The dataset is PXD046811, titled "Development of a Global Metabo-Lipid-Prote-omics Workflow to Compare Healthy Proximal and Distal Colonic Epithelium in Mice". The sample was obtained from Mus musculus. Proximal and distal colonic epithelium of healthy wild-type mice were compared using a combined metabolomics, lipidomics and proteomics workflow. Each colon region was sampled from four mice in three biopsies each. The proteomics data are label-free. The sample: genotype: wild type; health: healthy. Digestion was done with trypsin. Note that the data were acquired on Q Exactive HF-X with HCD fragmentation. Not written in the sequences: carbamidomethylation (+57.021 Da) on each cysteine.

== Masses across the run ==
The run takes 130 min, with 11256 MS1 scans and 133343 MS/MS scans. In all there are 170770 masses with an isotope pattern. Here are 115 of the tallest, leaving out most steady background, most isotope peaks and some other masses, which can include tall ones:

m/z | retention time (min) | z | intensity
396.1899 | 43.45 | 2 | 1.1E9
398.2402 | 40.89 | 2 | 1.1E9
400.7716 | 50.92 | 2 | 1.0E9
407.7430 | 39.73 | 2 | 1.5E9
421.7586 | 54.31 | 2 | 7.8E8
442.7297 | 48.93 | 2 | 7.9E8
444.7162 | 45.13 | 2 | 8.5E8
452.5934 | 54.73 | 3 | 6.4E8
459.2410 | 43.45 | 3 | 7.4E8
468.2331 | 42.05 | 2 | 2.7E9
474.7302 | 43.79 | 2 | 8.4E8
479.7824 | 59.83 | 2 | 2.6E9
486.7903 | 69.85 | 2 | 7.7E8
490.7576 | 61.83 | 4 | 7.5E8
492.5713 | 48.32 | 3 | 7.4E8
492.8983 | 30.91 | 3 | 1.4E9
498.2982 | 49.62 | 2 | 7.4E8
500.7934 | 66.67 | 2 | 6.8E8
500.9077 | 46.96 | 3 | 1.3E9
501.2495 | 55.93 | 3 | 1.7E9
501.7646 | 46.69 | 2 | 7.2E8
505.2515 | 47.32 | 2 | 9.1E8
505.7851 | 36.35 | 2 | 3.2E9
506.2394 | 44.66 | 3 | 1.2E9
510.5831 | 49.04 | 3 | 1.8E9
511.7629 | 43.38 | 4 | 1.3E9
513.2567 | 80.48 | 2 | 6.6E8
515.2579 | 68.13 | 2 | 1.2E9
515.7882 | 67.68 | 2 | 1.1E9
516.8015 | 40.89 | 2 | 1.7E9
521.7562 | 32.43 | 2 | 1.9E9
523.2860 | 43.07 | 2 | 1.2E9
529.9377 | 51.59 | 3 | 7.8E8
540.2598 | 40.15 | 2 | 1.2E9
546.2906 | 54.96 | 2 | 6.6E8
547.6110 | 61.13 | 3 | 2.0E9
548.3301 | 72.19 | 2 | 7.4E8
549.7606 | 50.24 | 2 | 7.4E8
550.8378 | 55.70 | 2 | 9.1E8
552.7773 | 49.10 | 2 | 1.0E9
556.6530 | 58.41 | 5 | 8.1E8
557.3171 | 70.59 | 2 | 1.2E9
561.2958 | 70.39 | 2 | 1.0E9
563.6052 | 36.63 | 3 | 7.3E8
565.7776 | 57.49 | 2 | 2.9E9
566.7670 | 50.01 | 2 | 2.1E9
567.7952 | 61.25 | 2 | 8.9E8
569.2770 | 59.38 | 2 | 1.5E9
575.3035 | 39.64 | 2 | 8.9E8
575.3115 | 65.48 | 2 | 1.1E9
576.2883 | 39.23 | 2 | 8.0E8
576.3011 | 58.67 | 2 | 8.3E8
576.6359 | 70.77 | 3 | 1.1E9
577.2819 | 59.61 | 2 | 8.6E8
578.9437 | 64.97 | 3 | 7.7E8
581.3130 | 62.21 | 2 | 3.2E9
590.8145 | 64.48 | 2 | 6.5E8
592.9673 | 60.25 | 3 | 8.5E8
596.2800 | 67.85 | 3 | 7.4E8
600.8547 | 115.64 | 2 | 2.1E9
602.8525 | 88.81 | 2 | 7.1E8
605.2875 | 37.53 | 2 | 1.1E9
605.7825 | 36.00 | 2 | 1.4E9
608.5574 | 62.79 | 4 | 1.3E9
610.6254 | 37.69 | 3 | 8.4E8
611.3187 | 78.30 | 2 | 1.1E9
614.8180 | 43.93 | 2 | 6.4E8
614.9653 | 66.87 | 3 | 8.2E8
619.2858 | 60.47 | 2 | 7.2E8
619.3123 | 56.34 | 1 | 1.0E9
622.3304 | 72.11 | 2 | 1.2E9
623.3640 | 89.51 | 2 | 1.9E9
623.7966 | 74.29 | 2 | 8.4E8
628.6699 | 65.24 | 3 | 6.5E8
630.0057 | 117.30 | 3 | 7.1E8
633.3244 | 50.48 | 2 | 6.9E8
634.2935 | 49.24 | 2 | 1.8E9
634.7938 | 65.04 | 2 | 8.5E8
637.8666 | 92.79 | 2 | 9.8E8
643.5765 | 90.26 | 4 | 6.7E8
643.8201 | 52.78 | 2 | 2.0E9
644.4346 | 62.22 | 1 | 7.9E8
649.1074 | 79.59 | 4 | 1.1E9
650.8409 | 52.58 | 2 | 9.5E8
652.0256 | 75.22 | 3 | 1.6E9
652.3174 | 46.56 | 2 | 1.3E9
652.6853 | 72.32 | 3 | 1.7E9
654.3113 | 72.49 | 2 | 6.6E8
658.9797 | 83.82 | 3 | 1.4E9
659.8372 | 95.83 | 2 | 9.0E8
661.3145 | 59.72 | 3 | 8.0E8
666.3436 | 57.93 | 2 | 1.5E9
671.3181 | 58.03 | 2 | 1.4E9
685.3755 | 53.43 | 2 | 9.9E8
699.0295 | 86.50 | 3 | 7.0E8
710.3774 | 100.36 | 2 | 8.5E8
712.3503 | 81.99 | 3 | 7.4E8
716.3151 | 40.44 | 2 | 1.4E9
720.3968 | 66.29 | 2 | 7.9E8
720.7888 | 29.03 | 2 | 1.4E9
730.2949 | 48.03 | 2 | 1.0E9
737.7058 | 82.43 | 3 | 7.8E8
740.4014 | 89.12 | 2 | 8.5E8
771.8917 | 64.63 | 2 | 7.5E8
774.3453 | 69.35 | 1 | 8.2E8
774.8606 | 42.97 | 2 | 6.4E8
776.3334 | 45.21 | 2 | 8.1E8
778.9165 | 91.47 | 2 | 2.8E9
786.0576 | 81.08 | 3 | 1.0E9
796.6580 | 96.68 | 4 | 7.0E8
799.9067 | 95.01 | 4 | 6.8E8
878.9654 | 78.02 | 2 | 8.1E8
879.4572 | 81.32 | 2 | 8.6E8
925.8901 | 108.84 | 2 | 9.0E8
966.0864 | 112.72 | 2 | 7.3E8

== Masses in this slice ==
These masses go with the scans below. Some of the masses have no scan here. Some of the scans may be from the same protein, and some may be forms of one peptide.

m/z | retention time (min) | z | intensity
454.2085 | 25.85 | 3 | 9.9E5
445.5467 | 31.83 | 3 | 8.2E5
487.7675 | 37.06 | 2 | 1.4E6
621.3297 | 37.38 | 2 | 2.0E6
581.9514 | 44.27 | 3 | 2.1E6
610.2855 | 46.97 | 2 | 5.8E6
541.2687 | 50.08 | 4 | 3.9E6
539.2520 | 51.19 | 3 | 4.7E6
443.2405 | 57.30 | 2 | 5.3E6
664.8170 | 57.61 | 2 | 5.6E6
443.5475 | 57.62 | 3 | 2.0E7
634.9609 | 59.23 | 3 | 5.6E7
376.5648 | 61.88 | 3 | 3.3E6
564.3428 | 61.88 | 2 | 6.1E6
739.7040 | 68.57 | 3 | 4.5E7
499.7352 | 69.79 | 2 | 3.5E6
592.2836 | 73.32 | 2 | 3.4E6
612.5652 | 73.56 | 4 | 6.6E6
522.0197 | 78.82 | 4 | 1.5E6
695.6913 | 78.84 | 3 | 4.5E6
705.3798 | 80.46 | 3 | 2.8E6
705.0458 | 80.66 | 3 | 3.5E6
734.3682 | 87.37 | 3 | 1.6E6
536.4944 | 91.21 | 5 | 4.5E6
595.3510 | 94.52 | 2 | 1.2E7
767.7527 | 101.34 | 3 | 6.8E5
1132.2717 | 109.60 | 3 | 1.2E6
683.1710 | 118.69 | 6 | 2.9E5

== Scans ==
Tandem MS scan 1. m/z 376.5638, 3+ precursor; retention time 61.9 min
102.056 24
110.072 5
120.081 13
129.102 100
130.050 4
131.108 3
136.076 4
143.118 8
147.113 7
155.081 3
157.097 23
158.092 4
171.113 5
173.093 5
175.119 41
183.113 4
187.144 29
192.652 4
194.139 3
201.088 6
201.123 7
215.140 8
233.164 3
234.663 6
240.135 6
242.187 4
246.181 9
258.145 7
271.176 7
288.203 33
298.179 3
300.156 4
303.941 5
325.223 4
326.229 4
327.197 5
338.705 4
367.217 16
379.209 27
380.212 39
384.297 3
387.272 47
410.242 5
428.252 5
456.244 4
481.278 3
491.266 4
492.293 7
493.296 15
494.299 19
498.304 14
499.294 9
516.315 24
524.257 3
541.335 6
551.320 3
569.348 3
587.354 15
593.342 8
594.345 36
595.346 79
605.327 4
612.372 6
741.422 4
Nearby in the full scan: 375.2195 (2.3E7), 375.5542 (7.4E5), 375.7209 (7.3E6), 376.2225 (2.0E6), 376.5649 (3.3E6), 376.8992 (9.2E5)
Annotated peaks:
y1	175.119
y2	288.203
y3	387.272
y3++	194.139
y4	516.315
y5	587.354
b2	242.187
b5	541.335
b6	612.372
b7	741.422
y1-NH3	158.092
y4-H2O	498.304
b6-NH3	595.346
b6-NH3++	298.179
internal GLE	300.156
imm E	102.056
ID: LKGLEAEVLR [good]
Looks chimeric with: GVTLGFR/2 at m/z 375.22, with b2 157.097, b3 258.145, y3 379.209, b5 428.252, y4 492.293, y5 593.342

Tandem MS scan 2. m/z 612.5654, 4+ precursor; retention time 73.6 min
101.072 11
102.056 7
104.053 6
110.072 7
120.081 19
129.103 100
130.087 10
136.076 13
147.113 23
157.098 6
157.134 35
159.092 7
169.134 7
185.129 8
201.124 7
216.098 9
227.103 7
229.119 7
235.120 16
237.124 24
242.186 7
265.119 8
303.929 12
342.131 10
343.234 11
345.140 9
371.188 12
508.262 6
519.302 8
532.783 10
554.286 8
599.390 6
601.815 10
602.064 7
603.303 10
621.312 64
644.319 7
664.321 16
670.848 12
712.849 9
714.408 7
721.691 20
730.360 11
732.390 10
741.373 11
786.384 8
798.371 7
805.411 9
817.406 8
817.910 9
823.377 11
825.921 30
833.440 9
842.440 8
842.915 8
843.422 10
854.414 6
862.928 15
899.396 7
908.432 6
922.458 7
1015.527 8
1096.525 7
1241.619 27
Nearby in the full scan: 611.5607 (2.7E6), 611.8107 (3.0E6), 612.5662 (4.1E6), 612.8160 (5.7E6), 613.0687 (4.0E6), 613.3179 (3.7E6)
Annotated peaks:
y1	147.113
y3	343.234
y5	599.390
y8	1015.527
y8++	508.262
y10	1241.619
y10++	621.312
y11++	670.848
y14++	842.915
y15++	908.432
y18+++	721.691
b1	157.098
b4	519.302
b9++	554.286
y1-NH3	130.087
b7-NH3	833.440
a1	129.103
internal EV-CO	201.124
internal SQ	216.098
internal PE	227.103
internal EV	229.119
internal PH	235.120
internal PED	342.131
internal SQE	345.140
imm Q	101.072
imm E	102.056
imm M	104.053
imm H	110.072
imm W	159.092
y14++ iso1	843.422
ID: [Carbamyl]-IKPHLMSQEVPEDWDKQPVK [fair] or IK[Carbamyl]PHLMSQEVPEDWDKQPVK [speculative]
Positional isomers that this scan does not fully resolve.

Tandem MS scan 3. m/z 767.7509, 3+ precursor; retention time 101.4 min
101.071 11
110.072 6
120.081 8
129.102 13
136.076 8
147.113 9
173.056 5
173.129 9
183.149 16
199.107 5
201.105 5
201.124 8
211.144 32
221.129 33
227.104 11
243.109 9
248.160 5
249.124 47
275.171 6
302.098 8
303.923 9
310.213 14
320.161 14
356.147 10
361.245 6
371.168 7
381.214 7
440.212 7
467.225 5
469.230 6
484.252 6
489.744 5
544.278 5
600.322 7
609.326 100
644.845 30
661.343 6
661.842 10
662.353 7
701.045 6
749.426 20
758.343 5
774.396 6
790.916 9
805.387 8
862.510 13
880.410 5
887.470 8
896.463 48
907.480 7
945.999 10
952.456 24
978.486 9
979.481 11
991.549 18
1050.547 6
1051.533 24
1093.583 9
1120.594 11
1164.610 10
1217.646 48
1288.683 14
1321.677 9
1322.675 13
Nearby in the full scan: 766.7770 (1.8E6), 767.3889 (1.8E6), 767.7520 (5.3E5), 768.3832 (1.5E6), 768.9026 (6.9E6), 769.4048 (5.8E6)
Annotated peaks:
y7	774.396
y15++	790.916
y17++	896.463
y18++	945.999
y20+++	701.045
b2	201.124
a2	173.129
imm H	110.072
ID: VTPIVPNPASLTHSLAAICSPR [good]

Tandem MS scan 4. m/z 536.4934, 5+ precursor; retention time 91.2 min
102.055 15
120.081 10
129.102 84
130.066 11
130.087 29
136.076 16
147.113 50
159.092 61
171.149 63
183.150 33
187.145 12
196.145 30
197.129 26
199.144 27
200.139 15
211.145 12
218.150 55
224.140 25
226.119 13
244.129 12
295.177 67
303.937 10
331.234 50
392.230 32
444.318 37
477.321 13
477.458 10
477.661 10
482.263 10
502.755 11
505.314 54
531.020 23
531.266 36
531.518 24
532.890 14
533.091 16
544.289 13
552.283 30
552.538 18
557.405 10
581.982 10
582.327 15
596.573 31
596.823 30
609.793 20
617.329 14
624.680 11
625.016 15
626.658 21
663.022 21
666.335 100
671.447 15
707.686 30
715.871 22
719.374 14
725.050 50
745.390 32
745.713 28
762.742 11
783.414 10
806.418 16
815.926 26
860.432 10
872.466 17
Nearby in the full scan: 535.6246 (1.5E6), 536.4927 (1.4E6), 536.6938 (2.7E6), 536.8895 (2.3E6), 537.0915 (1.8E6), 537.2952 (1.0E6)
Annotated peaks:
y1	147.113
y2	218.150
y3	331.234
y4	444.318
y5	557.405
y6	671.447
y12+++	482.263
y14++	815.926
y14+++	544.289
y15++	872.466
y15+++	581.982
y16+++	624.680
y17+++	663.022
y18+++	725.050
y19+++	762.742
y20^5	477.458
b19+++	745.713
y1-H2O	129.102
y1-NH3	130.087
y2-H2O	200.139
y7-NH3++	392.230
y10-NH3++	582.327
a2	197.129
precursor-H2O^5	532.890
imm E	102.055
imm Y	136.076
imm W	159.092
y20^5 iso1	477.661
precursor-H2O^5 iso1	533.091
y16+++ iso1	625.016
ID: [Gln->pyro-Glu]-QLAPIWDKLGETYKDHENIIIAK [good]

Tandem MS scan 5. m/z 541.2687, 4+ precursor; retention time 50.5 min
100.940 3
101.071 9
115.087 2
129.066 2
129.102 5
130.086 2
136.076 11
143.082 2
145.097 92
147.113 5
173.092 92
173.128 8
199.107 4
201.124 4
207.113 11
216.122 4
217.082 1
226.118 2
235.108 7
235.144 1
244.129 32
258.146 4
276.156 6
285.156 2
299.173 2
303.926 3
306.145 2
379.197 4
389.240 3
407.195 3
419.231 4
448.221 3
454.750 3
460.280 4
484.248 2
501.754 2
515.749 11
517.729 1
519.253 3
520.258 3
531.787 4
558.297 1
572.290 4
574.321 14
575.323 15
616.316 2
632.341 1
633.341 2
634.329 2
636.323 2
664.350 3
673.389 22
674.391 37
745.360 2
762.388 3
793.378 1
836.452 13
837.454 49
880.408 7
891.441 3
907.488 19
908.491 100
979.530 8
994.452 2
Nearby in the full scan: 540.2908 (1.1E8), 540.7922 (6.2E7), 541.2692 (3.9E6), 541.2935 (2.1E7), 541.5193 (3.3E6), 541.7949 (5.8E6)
Annotated peaks:
y1	147.113
y5	634.329
y6	762.388
y7	891.441
b9++	515.749
b10++	572.290
b11++	636.323
y1-H2O	129.102
y1-NH3	130.086
y2-NH3	258.146
y5-H2O	616.316
y6-NH3	745.360
imm Q	101.071
ID: RRLDGESSELQEQMVEQK [good]
Looks chimeric with: TAAYVNAIEK/2 at m/z 540.29, with b2 173.092, b3 244.129, y2 276.156, y3 389.240, b4 407.195, y4 460.280, y5 574.321, y6 673.389, y7 836.452, y8 907.488

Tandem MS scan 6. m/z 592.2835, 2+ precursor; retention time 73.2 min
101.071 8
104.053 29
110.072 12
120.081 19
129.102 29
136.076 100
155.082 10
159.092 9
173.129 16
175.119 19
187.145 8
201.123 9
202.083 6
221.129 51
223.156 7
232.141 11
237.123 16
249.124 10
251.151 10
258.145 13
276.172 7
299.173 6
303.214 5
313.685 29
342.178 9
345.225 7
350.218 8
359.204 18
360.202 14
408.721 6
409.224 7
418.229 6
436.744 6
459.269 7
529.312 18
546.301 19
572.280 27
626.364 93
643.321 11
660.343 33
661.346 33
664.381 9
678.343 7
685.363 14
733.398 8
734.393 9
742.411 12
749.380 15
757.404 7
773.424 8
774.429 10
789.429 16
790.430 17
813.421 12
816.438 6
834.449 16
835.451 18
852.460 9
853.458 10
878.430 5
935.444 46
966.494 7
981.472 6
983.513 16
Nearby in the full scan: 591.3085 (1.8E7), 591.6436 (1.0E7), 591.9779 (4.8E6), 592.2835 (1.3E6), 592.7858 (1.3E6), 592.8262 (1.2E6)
Annotated peaks:
y1	175.119
y5	678.343
y6	749.380
y7	878.430
y8	935.444
b2	249.124
a2	221.129
imm M	104.053
imm F	120.081
ID: TFGEACLMVR [firm]
Looks chimeric with: HIVLSGGSTMYPGLPSR/3 at m/z 591.31, with b2 251.151, b3 350.218, y3 359.204, y5 529.312, y6 626.364, b7 664.381, y7 789.429, b9 852.460

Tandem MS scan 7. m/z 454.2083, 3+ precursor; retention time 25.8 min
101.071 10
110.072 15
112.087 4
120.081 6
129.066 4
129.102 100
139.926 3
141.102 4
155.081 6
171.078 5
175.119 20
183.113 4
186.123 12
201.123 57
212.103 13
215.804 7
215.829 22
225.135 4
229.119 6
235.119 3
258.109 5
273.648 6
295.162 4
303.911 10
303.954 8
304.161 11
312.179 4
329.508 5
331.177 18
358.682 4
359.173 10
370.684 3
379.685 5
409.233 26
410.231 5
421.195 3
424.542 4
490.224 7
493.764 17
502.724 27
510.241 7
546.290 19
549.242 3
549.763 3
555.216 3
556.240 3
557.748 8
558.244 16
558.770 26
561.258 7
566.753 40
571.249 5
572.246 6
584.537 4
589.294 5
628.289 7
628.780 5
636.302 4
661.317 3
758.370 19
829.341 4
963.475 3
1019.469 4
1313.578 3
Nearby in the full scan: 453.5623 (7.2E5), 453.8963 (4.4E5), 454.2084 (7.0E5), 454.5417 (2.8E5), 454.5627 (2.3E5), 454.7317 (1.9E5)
Annotated peaks:
y1	175.119
y2	304.161
y4	490.224
y5	561.258
y9++	502.724
y10++	566.753
b2	229.119
y10-H2O++	557.748
y10-NH3++	558.244
a2	201.123
internal AGE	258.109
imm Q	101.071
imm R-NH3	112.087
ID: DLQGRDDAGEER [firm]

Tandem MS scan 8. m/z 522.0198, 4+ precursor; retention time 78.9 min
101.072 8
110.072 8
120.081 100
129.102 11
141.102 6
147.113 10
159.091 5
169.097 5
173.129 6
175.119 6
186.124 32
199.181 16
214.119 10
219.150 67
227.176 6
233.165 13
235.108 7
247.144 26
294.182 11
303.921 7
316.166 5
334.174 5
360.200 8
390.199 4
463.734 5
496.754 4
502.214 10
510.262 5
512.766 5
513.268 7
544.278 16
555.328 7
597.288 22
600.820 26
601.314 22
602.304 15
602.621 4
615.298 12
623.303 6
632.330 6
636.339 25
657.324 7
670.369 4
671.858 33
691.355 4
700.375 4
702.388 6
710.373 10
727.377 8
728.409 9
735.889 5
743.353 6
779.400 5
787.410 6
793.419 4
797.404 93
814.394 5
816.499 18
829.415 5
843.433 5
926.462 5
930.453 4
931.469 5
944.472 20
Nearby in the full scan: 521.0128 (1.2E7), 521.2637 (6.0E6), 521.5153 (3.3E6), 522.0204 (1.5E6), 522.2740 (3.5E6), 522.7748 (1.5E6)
Annotated peaks:
y1	175.119
y4	360.200
y10++	544.278
y11++	600.820
y12++	636.339
y13++	671.858
y14++	735.889
b4	502.214
b5	615.298
b6	743.353
b7	814.394
y14-NH3++	727.377
b5-H2O	597.288
imm Q	101.072
ID: KEDELQAALLRAEEEGGAR [good]

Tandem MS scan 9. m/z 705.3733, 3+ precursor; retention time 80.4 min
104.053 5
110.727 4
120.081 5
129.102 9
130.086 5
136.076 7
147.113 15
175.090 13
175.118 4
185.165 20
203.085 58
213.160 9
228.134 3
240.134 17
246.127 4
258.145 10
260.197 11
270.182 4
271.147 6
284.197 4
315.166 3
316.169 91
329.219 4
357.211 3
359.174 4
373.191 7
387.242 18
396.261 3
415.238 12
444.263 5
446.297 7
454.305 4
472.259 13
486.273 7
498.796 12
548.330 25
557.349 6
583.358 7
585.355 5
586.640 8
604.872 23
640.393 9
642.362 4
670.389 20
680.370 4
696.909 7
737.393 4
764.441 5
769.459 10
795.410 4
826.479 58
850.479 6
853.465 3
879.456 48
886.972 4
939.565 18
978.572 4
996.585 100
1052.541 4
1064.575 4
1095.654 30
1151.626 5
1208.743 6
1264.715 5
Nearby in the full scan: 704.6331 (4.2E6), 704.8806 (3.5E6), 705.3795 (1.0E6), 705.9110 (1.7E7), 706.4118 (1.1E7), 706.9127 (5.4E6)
Annotated peaks: -
ID: no peptide assigned

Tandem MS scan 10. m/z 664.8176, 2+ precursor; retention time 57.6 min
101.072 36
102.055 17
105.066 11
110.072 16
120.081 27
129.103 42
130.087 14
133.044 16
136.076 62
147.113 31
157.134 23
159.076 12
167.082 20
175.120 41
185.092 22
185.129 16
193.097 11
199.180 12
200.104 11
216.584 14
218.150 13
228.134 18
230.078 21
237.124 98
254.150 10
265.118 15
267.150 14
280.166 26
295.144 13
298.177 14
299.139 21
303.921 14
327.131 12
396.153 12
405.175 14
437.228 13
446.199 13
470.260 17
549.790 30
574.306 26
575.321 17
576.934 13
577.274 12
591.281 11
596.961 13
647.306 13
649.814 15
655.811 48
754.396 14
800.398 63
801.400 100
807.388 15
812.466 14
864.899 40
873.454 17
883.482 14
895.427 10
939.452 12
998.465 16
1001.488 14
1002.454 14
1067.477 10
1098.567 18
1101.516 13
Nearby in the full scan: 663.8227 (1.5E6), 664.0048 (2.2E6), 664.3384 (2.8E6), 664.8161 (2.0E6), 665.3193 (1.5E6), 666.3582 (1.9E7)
Annotated peaks:
y1	175.120
y6	754.396
y8	998.465
b4	446.199
b9	1067.477
precursor-H2O++	655.811
imm E	102.055
imm F	120.081
ID: SSRDEMFTLSR [good]

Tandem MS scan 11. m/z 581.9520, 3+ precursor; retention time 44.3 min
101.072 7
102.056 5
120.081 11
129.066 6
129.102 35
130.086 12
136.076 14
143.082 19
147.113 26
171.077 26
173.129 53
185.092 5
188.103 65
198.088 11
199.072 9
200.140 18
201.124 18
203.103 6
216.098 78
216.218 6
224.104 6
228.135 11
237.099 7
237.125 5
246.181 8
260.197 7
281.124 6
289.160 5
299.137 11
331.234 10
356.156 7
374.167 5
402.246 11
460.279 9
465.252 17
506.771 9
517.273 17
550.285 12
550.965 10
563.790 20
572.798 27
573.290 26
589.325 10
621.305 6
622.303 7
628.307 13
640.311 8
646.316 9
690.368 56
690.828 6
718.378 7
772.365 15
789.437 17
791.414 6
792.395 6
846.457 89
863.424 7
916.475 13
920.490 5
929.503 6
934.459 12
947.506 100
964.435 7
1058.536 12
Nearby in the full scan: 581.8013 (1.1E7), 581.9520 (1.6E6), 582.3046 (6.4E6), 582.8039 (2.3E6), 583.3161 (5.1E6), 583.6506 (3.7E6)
Annotated peaks:
y1	147.113
y7	964.435
y10++	640.311
y11++	690.828
y12++	772.365
b2	201.124
y1-H2O	129.102
y1-NH3	130.086
a2	173.129
imm Y	136.076
ID: TVYTTTLDYNCHKK [good]
Looks chimeric with: NTTGVTEEALK/2 at m/z 581.80, with b2 216.098, y2 260.197, y3 331.234, b4 374.167, y4 460.279, y6 690.368, y7 789.437, y8 846.457, y9 947.506

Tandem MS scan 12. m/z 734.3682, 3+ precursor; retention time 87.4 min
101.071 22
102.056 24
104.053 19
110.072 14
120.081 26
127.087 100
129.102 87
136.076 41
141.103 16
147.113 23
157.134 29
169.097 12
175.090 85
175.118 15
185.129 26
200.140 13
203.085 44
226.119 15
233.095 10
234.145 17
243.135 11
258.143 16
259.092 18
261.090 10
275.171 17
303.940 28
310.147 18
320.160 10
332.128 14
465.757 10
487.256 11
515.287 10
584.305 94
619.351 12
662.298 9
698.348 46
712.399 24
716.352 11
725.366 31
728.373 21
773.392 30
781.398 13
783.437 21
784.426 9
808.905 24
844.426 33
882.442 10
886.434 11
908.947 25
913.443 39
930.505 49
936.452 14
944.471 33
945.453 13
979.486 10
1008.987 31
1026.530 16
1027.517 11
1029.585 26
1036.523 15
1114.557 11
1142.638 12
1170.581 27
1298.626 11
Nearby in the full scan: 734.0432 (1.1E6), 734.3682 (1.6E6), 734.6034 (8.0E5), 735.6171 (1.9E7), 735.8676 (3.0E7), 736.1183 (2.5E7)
Annotated peaks:
y1	175.118
y13++	773.392
y14++	808.905
y15++	844.426
y16++	908.947
y17++	944.471
y18++	1008.987
b2	185.129
a2	157.134
precursor-H2O+++	728.373
imm Q	101.071
imm E	102.056
imm M	104.053
ID: ALEAEAAGLREQMEEEVVAR [good]

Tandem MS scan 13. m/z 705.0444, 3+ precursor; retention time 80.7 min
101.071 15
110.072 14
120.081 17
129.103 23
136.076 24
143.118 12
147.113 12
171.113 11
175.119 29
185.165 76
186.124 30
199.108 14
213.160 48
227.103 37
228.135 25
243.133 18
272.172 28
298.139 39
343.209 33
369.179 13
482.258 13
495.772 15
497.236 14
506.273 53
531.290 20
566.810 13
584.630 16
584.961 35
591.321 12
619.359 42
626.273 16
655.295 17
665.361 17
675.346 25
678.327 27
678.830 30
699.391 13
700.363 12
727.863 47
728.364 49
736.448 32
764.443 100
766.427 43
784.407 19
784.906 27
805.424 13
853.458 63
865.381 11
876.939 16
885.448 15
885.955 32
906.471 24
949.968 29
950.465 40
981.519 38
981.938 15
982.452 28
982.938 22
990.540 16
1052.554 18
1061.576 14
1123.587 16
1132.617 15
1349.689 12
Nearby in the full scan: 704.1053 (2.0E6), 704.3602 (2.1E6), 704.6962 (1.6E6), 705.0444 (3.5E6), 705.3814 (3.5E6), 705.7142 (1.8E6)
Annotated peaks:
y1	175.119
y2	272.172
y3	343.209
y4	506.273
y5	619.359
y6	766.427
y7	853.458
y8	981.519
y9	1052.554
y10	1123.587
y12	1349.689
y12++	675.346
b2	171.113
b8	764.443
b10	990.540
b10++	495.772
b11	1061.576
b11++	531.290
b12	1132.617
b12++	566.810
y8-H2O++	482.258
a2	143.118
a8	736.448
internal PE-CO	199.108
internal PE	227.103
internal PEA	298.139
internal PEAA	369.179
internal PEAAQ	497.236
imm Q	101.071
imm F	120.081
imm Y	136.076
ID: VASRPGPVPEAAQSFLYAPR [firm]

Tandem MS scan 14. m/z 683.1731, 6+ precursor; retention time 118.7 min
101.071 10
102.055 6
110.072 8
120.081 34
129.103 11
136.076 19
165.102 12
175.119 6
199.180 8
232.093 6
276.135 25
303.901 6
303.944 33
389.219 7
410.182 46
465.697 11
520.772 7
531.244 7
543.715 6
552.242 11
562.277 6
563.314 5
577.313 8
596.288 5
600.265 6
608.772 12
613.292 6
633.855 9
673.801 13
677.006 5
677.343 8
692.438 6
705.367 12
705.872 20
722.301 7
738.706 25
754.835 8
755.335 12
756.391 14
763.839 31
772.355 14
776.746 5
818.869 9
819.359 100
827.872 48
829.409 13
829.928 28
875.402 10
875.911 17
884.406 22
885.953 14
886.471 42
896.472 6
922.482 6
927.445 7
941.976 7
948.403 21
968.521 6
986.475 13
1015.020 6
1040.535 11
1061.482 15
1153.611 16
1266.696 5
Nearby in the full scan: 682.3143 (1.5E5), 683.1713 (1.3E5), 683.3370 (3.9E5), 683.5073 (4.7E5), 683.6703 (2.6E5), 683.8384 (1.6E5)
Annotated peaks:
y1	175.119
y4	562.277
y5	722.301
y6	819.359
y6++	410.182
y7	948.403
y8	1061.482
y8++	531.244
y17++	1015.020
y17+++	677.006
y20+++	738.706
b9++	552.242
b10++	608.772
b12++	763.839
b13++	827.872
b14++	884.406
y7-H2O++	465.697
b9-NH3++	543.715
b10-NH3++	600.265
b11-NH3++	673.801
b12-H2O++	754.835
b12-NH3++	755.335
b13-H2O++	818.869
b14-H2O++	875.402
b14-NH3++	875.911
a1	101.071
imm E	102.055
imm H	110.072
imm F	120.081
imm Y	136.076
y17+++ iso1	677.343
ID: QAKDECSFHIFYQLLGGAGEQLKADLLLEPCSHYR [good]

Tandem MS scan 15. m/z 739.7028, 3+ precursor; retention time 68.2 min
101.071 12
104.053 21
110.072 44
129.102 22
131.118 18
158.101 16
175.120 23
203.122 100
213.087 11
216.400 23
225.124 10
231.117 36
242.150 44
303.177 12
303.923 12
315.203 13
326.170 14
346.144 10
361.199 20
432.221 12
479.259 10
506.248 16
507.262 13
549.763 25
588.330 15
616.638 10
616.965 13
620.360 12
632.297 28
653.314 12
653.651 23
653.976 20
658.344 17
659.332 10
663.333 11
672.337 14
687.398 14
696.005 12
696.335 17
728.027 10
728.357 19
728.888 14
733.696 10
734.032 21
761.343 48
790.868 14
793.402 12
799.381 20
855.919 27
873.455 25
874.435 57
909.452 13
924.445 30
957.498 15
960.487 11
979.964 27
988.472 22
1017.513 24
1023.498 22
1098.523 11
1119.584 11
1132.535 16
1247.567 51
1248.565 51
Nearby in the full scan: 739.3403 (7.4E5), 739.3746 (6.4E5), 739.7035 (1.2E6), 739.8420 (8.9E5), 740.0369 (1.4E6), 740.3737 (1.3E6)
Annotated peaks:
y1	175.120
y3	303.177
y4	432.221
y6	632.297
y7	761.343
y8	874.435
y9++	506.248
y10	1098.523
y10++	549.763
y14++	799.381
y15++	855.919
y16++	924.445
y16+++	616.638
y17++	988.472
b2	242.150
b4	507.262
b5	620.360
b9	1119.584
b11++	672.337
b12++	728.888
b13++	793.402
y14-NH3++	790.868
y17-NH3++	979.964
b2-NH3	225.124
b11-H2O++	663.333
precursor-H2O+++	733.696
precursor-NH3+++	734.032
imm Q	101.071
imm H	110.072
ID: LQQHIQELESHLEAEEGAR [firm]

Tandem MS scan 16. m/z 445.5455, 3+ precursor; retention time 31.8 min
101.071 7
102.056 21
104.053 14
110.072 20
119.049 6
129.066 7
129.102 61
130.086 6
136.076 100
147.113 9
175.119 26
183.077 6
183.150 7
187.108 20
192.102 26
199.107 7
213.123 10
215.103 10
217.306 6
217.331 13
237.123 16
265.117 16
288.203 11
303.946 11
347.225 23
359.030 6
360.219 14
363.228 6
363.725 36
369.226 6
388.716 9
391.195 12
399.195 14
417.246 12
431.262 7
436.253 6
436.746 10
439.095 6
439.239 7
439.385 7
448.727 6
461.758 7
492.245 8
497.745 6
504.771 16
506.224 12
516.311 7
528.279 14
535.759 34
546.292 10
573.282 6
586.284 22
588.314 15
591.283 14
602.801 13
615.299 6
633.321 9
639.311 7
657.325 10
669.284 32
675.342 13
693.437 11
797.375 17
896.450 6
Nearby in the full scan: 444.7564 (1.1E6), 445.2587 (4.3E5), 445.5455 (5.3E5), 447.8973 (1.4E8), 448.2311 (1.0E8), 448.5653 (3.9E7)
Annotated peaks:
y1	175.119
y3	391.195
y4	506.224
y5	669.284
y6	797.375
y6++	399.195
y7	896.450
y7++	448.727
y8++	492.245
y9++	535.759
y10++	586.284
b2	265.117
a2	237.123
imm E	102.056
imm Y	136.076
ID: YTSSVKYDSER [firm]

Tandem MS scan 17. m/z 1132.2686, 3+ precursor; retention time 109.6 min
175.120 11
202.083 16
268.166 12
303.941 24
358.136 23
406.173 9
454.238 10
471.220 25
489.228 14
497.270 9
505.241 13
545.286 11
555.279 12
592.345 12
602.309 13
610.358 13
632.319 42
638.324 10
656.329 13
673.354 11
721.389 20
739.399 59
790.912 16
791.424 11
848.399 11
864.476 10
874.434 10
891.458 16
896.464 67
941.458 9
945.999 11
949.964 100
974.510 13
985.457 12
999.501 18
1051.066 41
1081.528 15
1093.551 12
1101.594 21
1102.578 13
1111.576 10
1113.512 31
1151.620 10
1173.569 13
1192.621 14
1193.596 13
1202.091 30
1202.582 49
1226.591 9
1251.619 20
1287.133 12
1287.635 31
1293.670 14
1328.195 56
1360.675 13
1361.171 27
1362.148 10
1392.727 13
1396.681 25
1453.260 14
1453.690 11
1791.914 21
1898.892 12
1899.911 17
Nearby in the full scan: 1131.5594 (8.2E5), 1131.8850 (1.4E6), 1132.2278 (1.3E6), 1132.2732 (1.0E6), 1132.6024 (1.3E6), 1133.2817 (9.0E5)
Annotated peaks:
y1	175.120
y5	632.319
y9	974.510
y10	1111.576
y15++	790.912
y17	1791.914
y17++	896.464
y18++	945.999
y20++	1051.066
y21++	1101.594
y26++	1328.195
y27++	1392.727
b3	268.166
b6	497.270
b7	610.358
b8	739.399
b12	1093.551
b13	1192.621
b14	1293.670
b7-H2O	592.345
b8-H2O	721.389
internal PDAAVT	555.279
ID: APVAGTLEPDAAVTPIVPNPASLTHSLAAICSPR via the M+1 peak [good]

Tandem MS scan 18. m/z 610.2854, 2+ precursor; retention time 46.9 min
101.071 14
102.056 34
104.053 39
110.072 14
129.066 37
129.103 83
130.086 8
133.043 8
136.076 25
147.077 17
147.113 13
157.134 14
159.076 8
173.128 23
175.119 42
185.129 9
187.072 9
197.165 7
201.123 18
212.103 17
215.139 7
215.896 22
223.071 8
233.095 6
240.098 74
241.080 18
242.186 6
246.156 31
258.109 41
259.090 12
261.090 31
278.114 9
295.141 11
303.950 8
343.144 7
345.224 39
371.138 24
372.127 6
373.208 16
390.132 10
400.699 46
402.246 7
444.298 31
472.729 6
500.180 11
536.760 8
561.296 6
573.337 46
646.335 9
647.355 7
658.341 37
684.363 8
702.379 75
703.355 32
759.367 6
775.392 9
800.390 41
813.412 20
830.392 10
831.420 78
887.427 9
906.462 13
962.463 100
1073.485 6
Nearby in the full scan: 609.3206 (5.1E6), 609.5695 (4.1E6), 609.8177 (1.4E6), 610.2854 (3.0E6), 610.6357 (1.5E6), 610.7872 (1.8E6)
Annotated peaks:
y1	175.119
y2	246.156
y3	345.224
y4	444.298
y5	573.337
y6	702.379
y7	831.420
y8	962.463
b2	258.109
y6-H2O	684.363
y7-H2O	813.412
y8-H2O++	472.729
y9-NH3	1073.485
y9-H2O++	536.760
b2-H2O	240.098
b2-NH3	241.080
b3-H2O	371.138
b3-NH3	372.127
b4-H2O	500.180
a1	102.056
internal ME-CO	233.095
internal ME	261.090
internal MEE	390.132
imm Q	101.071
imm M	104.053
ID: EQMEEEVVAR [firm]
Looks chimeric with: DAVEKESALSPGEDVQR/3 at m/z 610.64, with b2 187.072, y3 402.246, y7 800.390, b8 830.392, y8 887.427

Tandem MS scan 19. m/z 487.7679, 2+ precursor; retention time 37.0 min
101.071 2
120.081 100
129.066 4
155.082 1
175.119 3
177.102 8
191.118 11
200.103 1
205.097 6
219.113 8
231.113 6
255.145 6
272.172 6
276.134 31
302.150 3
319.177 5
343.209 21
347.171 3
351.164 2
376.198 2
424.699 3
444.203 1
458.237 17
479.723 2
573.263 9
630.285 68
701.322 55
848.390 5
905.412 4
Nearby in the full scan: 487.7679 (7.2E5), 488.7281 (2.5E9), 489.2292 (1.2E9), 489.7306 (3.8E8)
Annotated peaks:
y1	175.119
b2	200.103
y3-H2O	343.209
imm Q	101.071
ID: AQLAETVSR [tentative]

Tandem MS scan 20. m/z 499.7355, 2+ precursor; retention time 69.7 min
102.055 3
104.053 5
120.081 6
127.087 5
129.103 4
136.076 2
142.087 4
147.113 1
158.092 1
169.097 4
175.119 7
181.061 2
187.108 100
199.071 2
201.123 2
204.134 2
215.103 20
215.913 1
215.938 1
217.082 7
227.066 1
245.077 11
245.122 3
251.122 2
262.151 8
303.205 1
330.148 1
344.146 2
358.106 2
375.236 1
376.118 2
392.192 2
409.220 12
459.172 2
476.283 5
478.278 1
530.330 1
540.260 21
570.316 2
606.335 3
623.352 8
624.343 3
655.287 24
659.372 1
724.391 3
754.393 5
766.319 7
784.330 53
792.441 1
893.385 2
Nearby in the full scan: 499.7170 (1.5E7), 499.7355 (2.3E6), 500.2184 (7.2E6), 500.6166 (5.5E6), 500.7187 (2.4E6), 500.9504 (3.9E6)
Annotated peaks:
y1	175.119
y2	262.151
y3	375.236
y4	476.283
y5	623.352
y6	754.393
b2	245.077
b3	376.118
y1-NH3	158.092
y2-NH3	245.122
b2-H2O	227.066
b3-H2O	358.106
a2	217.082
imm E	102.055
imm M	104.053
imm F	120.081
ID: DEMFTLSR [firm]
Looks chimeric with: VRAWGPGLEGGIVGK/3 at m/z 499.29, with y1 147.113, y2 204.134, y3 303.205, y6 530.330, b5 570.316, y7 659.372, b7 724.391

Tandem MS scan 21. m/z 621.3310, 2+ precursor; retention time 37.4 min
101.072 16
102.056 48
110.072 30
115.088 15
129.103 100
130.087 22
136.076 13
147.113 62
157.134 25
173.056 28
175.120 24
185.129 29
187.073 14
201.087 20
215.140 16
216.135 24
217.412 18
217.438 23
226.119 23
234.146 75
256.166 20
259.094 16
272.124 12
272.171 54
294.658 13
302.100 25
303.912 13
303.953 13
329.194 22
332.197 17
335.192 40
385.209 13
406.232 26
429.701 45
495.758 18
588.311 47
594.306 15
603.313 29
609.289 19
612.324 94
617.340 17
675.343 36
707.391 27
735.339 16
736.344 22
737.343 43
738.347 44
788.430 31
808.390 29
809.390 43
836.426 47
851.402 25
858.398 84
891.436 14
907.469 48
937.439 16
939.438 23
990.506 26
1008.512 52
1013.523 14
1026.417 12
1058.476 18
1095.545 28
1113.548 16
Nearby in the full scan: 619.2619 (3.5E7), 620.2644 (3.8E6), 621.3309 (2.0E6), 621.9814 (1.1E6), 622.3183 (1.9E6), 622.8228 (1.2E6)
Annotated peaks:
y1	147.113
y2	234.146
y3	335.192
y4	406.232
b7	707.391
b8	836.426
b9	907.469
b10	1008.512
b11	1095.545
y1-H2O	129.103
y1-NH3	130.087
y2-H2O	216.135
b10-H2O	990.506
b10-H2O++	495.758
precursor-H2O++	612.324
imm E	102.056
ID: RGPPGLEEATSK [good]
Looks chimeric with: AIAEPESPGESR/2 at m/z 621.80, with y1 175.120, b2 185.129, b3 256.166, b4 385.209, y8 858.398, y10 1058.476

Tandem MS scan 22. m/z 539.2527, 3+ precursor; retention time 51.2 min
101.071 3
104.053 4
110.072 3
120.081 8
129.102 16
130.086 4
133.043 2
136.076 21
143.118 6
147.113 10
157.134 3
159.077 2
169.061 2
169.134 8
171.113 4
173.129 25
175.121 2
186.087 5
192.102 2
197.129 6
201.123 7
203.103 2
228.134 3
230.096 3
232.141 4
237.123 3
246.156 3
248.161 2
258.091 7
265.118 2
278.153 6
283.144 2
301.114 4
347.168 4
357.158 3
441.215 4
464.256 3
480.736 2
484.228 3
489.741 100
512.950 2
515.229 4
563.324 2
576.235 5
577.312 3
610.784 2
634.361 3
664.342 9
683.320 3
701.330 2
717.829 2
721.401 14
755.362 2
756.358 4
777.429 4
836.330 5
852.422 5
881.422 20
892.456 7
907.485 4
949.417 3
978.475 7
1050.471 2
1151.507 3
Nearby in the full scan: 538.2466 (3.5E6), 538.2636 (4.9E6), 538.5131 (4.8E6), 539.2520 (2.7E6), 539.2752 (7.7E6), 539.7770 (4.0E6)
Against scan 11, this peptide measures about 128.10 Da lighter. Shared peaks include that scan's b2 and y1. Moved by the same mass: that scan's y7 to 836.330 (y6 here).
Annotated peaks:
y1	147.113
y6	836.330
y7	949.417
y8	1050.471
y9	1151.507
b2	201.123
y1-H2O	129.102
y1-NH3	130.086
a2	173.129
imm H	110.072
imm C(cam)	133.043
imm Y	136.076
ID: TVYTTTLDYNCHK [firm]
Looks chimeric with: VPCSAVSVMK/2 at m/z 539.28, with b2 197.129, y2 278.153, b3 357.158, y4 464.256, b5 515.229, y5 563.324, y6 634.361, b7 701.330, y8 881.422, y9 978.475

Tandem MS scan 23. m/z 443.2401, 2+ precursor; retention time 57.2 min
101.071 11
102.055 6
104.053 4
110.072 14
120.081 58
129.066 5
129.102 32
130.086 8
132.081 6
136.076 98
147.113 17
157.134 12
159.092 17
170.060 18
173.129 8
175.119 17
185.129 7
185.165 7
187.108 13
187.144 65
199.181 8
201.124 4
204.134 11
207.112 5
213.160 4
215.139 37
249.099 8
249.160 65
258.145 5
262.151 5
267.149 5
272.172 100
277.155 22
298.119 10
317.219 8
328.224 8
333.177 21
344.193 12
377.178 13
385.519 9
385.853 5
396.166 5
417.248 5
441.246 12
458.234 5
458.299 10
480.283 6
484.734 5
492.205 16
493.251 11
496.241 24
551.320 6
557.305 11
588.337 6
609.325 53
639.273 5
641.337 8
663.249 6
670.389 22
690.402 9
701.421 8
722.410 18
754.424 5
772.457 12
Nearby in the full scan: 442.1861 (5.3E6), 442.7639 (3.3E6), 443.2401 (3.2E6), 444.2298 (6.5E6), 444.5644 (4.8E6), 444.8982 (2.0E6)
Annotated peaks:
y1	147.113
y3	333.177
y4	496.241
y5	609.325
y6	722.410
b2	277.155
y1-H2O	129.102
y1-NH3	130.086
y2-H2O	258.145
a2	249.160
imm E	102.055
imm Y	136.076
ID: YLLYGEK [firm]
Looks chimeric with: TLLVADPR/2 at m/z 442.76, with y1 175.119, b2 215.139, y2 272.172, b3 328.224, y4 458.234, y5 557.305, y6 670.389

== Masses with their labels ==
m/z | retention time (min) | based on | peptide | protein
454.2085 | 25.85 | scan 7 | DLQGRDDAGEER | Myh14
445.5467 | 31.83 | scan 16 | YTSSVKYDSER | Rflnb
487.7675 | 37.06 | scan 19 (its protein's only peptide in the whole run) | AQLAETVSR (only a guess) | Sap30l, if the peptide is right (rests on one peptide)
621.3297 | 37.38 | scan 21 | RGPPGLEEATSK | Usp19
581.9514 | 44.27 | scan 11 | TVYTTTLDYNCHKK | Rflnb
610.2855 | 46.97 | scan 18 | EQMEEEVVAR | Myh14
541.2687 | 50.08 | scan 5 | RRLDGESSELQEQMVEQK | Myh14
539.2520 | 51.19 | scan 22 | TVYTTTLDYNCHK | Rflnb
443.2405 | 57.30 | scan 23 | YLLYGEK | Dap3
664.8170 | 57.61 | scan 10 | SSRDEMFTLSR | Myh14
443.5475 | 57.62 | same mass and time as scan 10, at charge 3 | SSRDEMFTLSR | Myh14
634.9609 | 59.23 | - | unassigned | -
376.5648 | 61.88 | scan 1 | LKGLEAEVLR | Myh14
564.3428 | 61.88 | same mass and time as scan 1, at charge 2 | LKGLEAEVLR | Myh14
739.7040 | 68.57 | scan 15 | LQQHIQELESHLEAEEGAR | Myh14
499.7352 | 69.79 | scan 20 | DEMFTLSR | Myh14
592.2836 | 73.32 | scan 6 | TFGEACLMVR | Dap3
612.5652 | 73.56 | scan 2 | [Carbamyl]-IKPHLMSQEVPEDWDKQPVK (uncertain) | P4hb, if the peptide is right
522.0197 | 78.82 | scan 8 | KEDELQAALLRAEEEGGAR | Myh14
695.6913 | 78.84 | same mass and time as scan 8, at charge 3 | KEDELQAALLRAEEEGGAR | Myh14
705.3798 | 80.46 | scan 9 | unassigned | -
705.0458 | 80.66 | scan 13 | VASRPGPVPEAAQSFLYAPR | Myh14
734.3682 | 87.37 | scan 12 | ALEAEAAGLREQMEEEVVAR | Myh14
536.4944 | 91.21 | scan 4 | [Gln->pyro-Glu]-QLAPIWDKLGETYKDHENIIIAK | P4hb
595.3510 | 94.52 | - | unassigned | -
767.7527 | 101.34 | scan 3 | VTPIVPNPASLTHSLAAICSPR | Rflnb
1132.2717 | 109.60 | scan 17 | APVAGTLEPDAAVTPIVPNPASLTHSLAAICSPR via the M+1 peak | Rflnb
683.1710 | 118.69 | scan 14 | QAKDECSFHIFYQLLGGAGEQLKADLLLEPCSHYR | Myh14

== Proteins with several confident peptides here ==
- Scans 1, 5, 7, 8, 10, 12, 13, 14, 15, 18 and 20: 11 peptides of Myosin-14 (Myh14, Q6URW6). These scans cover residues 13-32, 298-332, 969-987, 1079-1096, 1109-1127, 1361-1380, 1600-1611, 1687-1697 and 1703-1712 of its 2000 residues.
- Scans 3, 11, 16, 17 and 22: 5 peptides of Refilin-B (Rflnb, Q5SVD0). These scans cover residues 53-86, 108-118 and 178-191 of its 216 residues.
- Scans 6 and 23: 2 peptides of Small ribosomal subunit protein mS29 (Dap3, Q9ER88). These scans cover residues 86-95 and 117-123 of its 391 residues.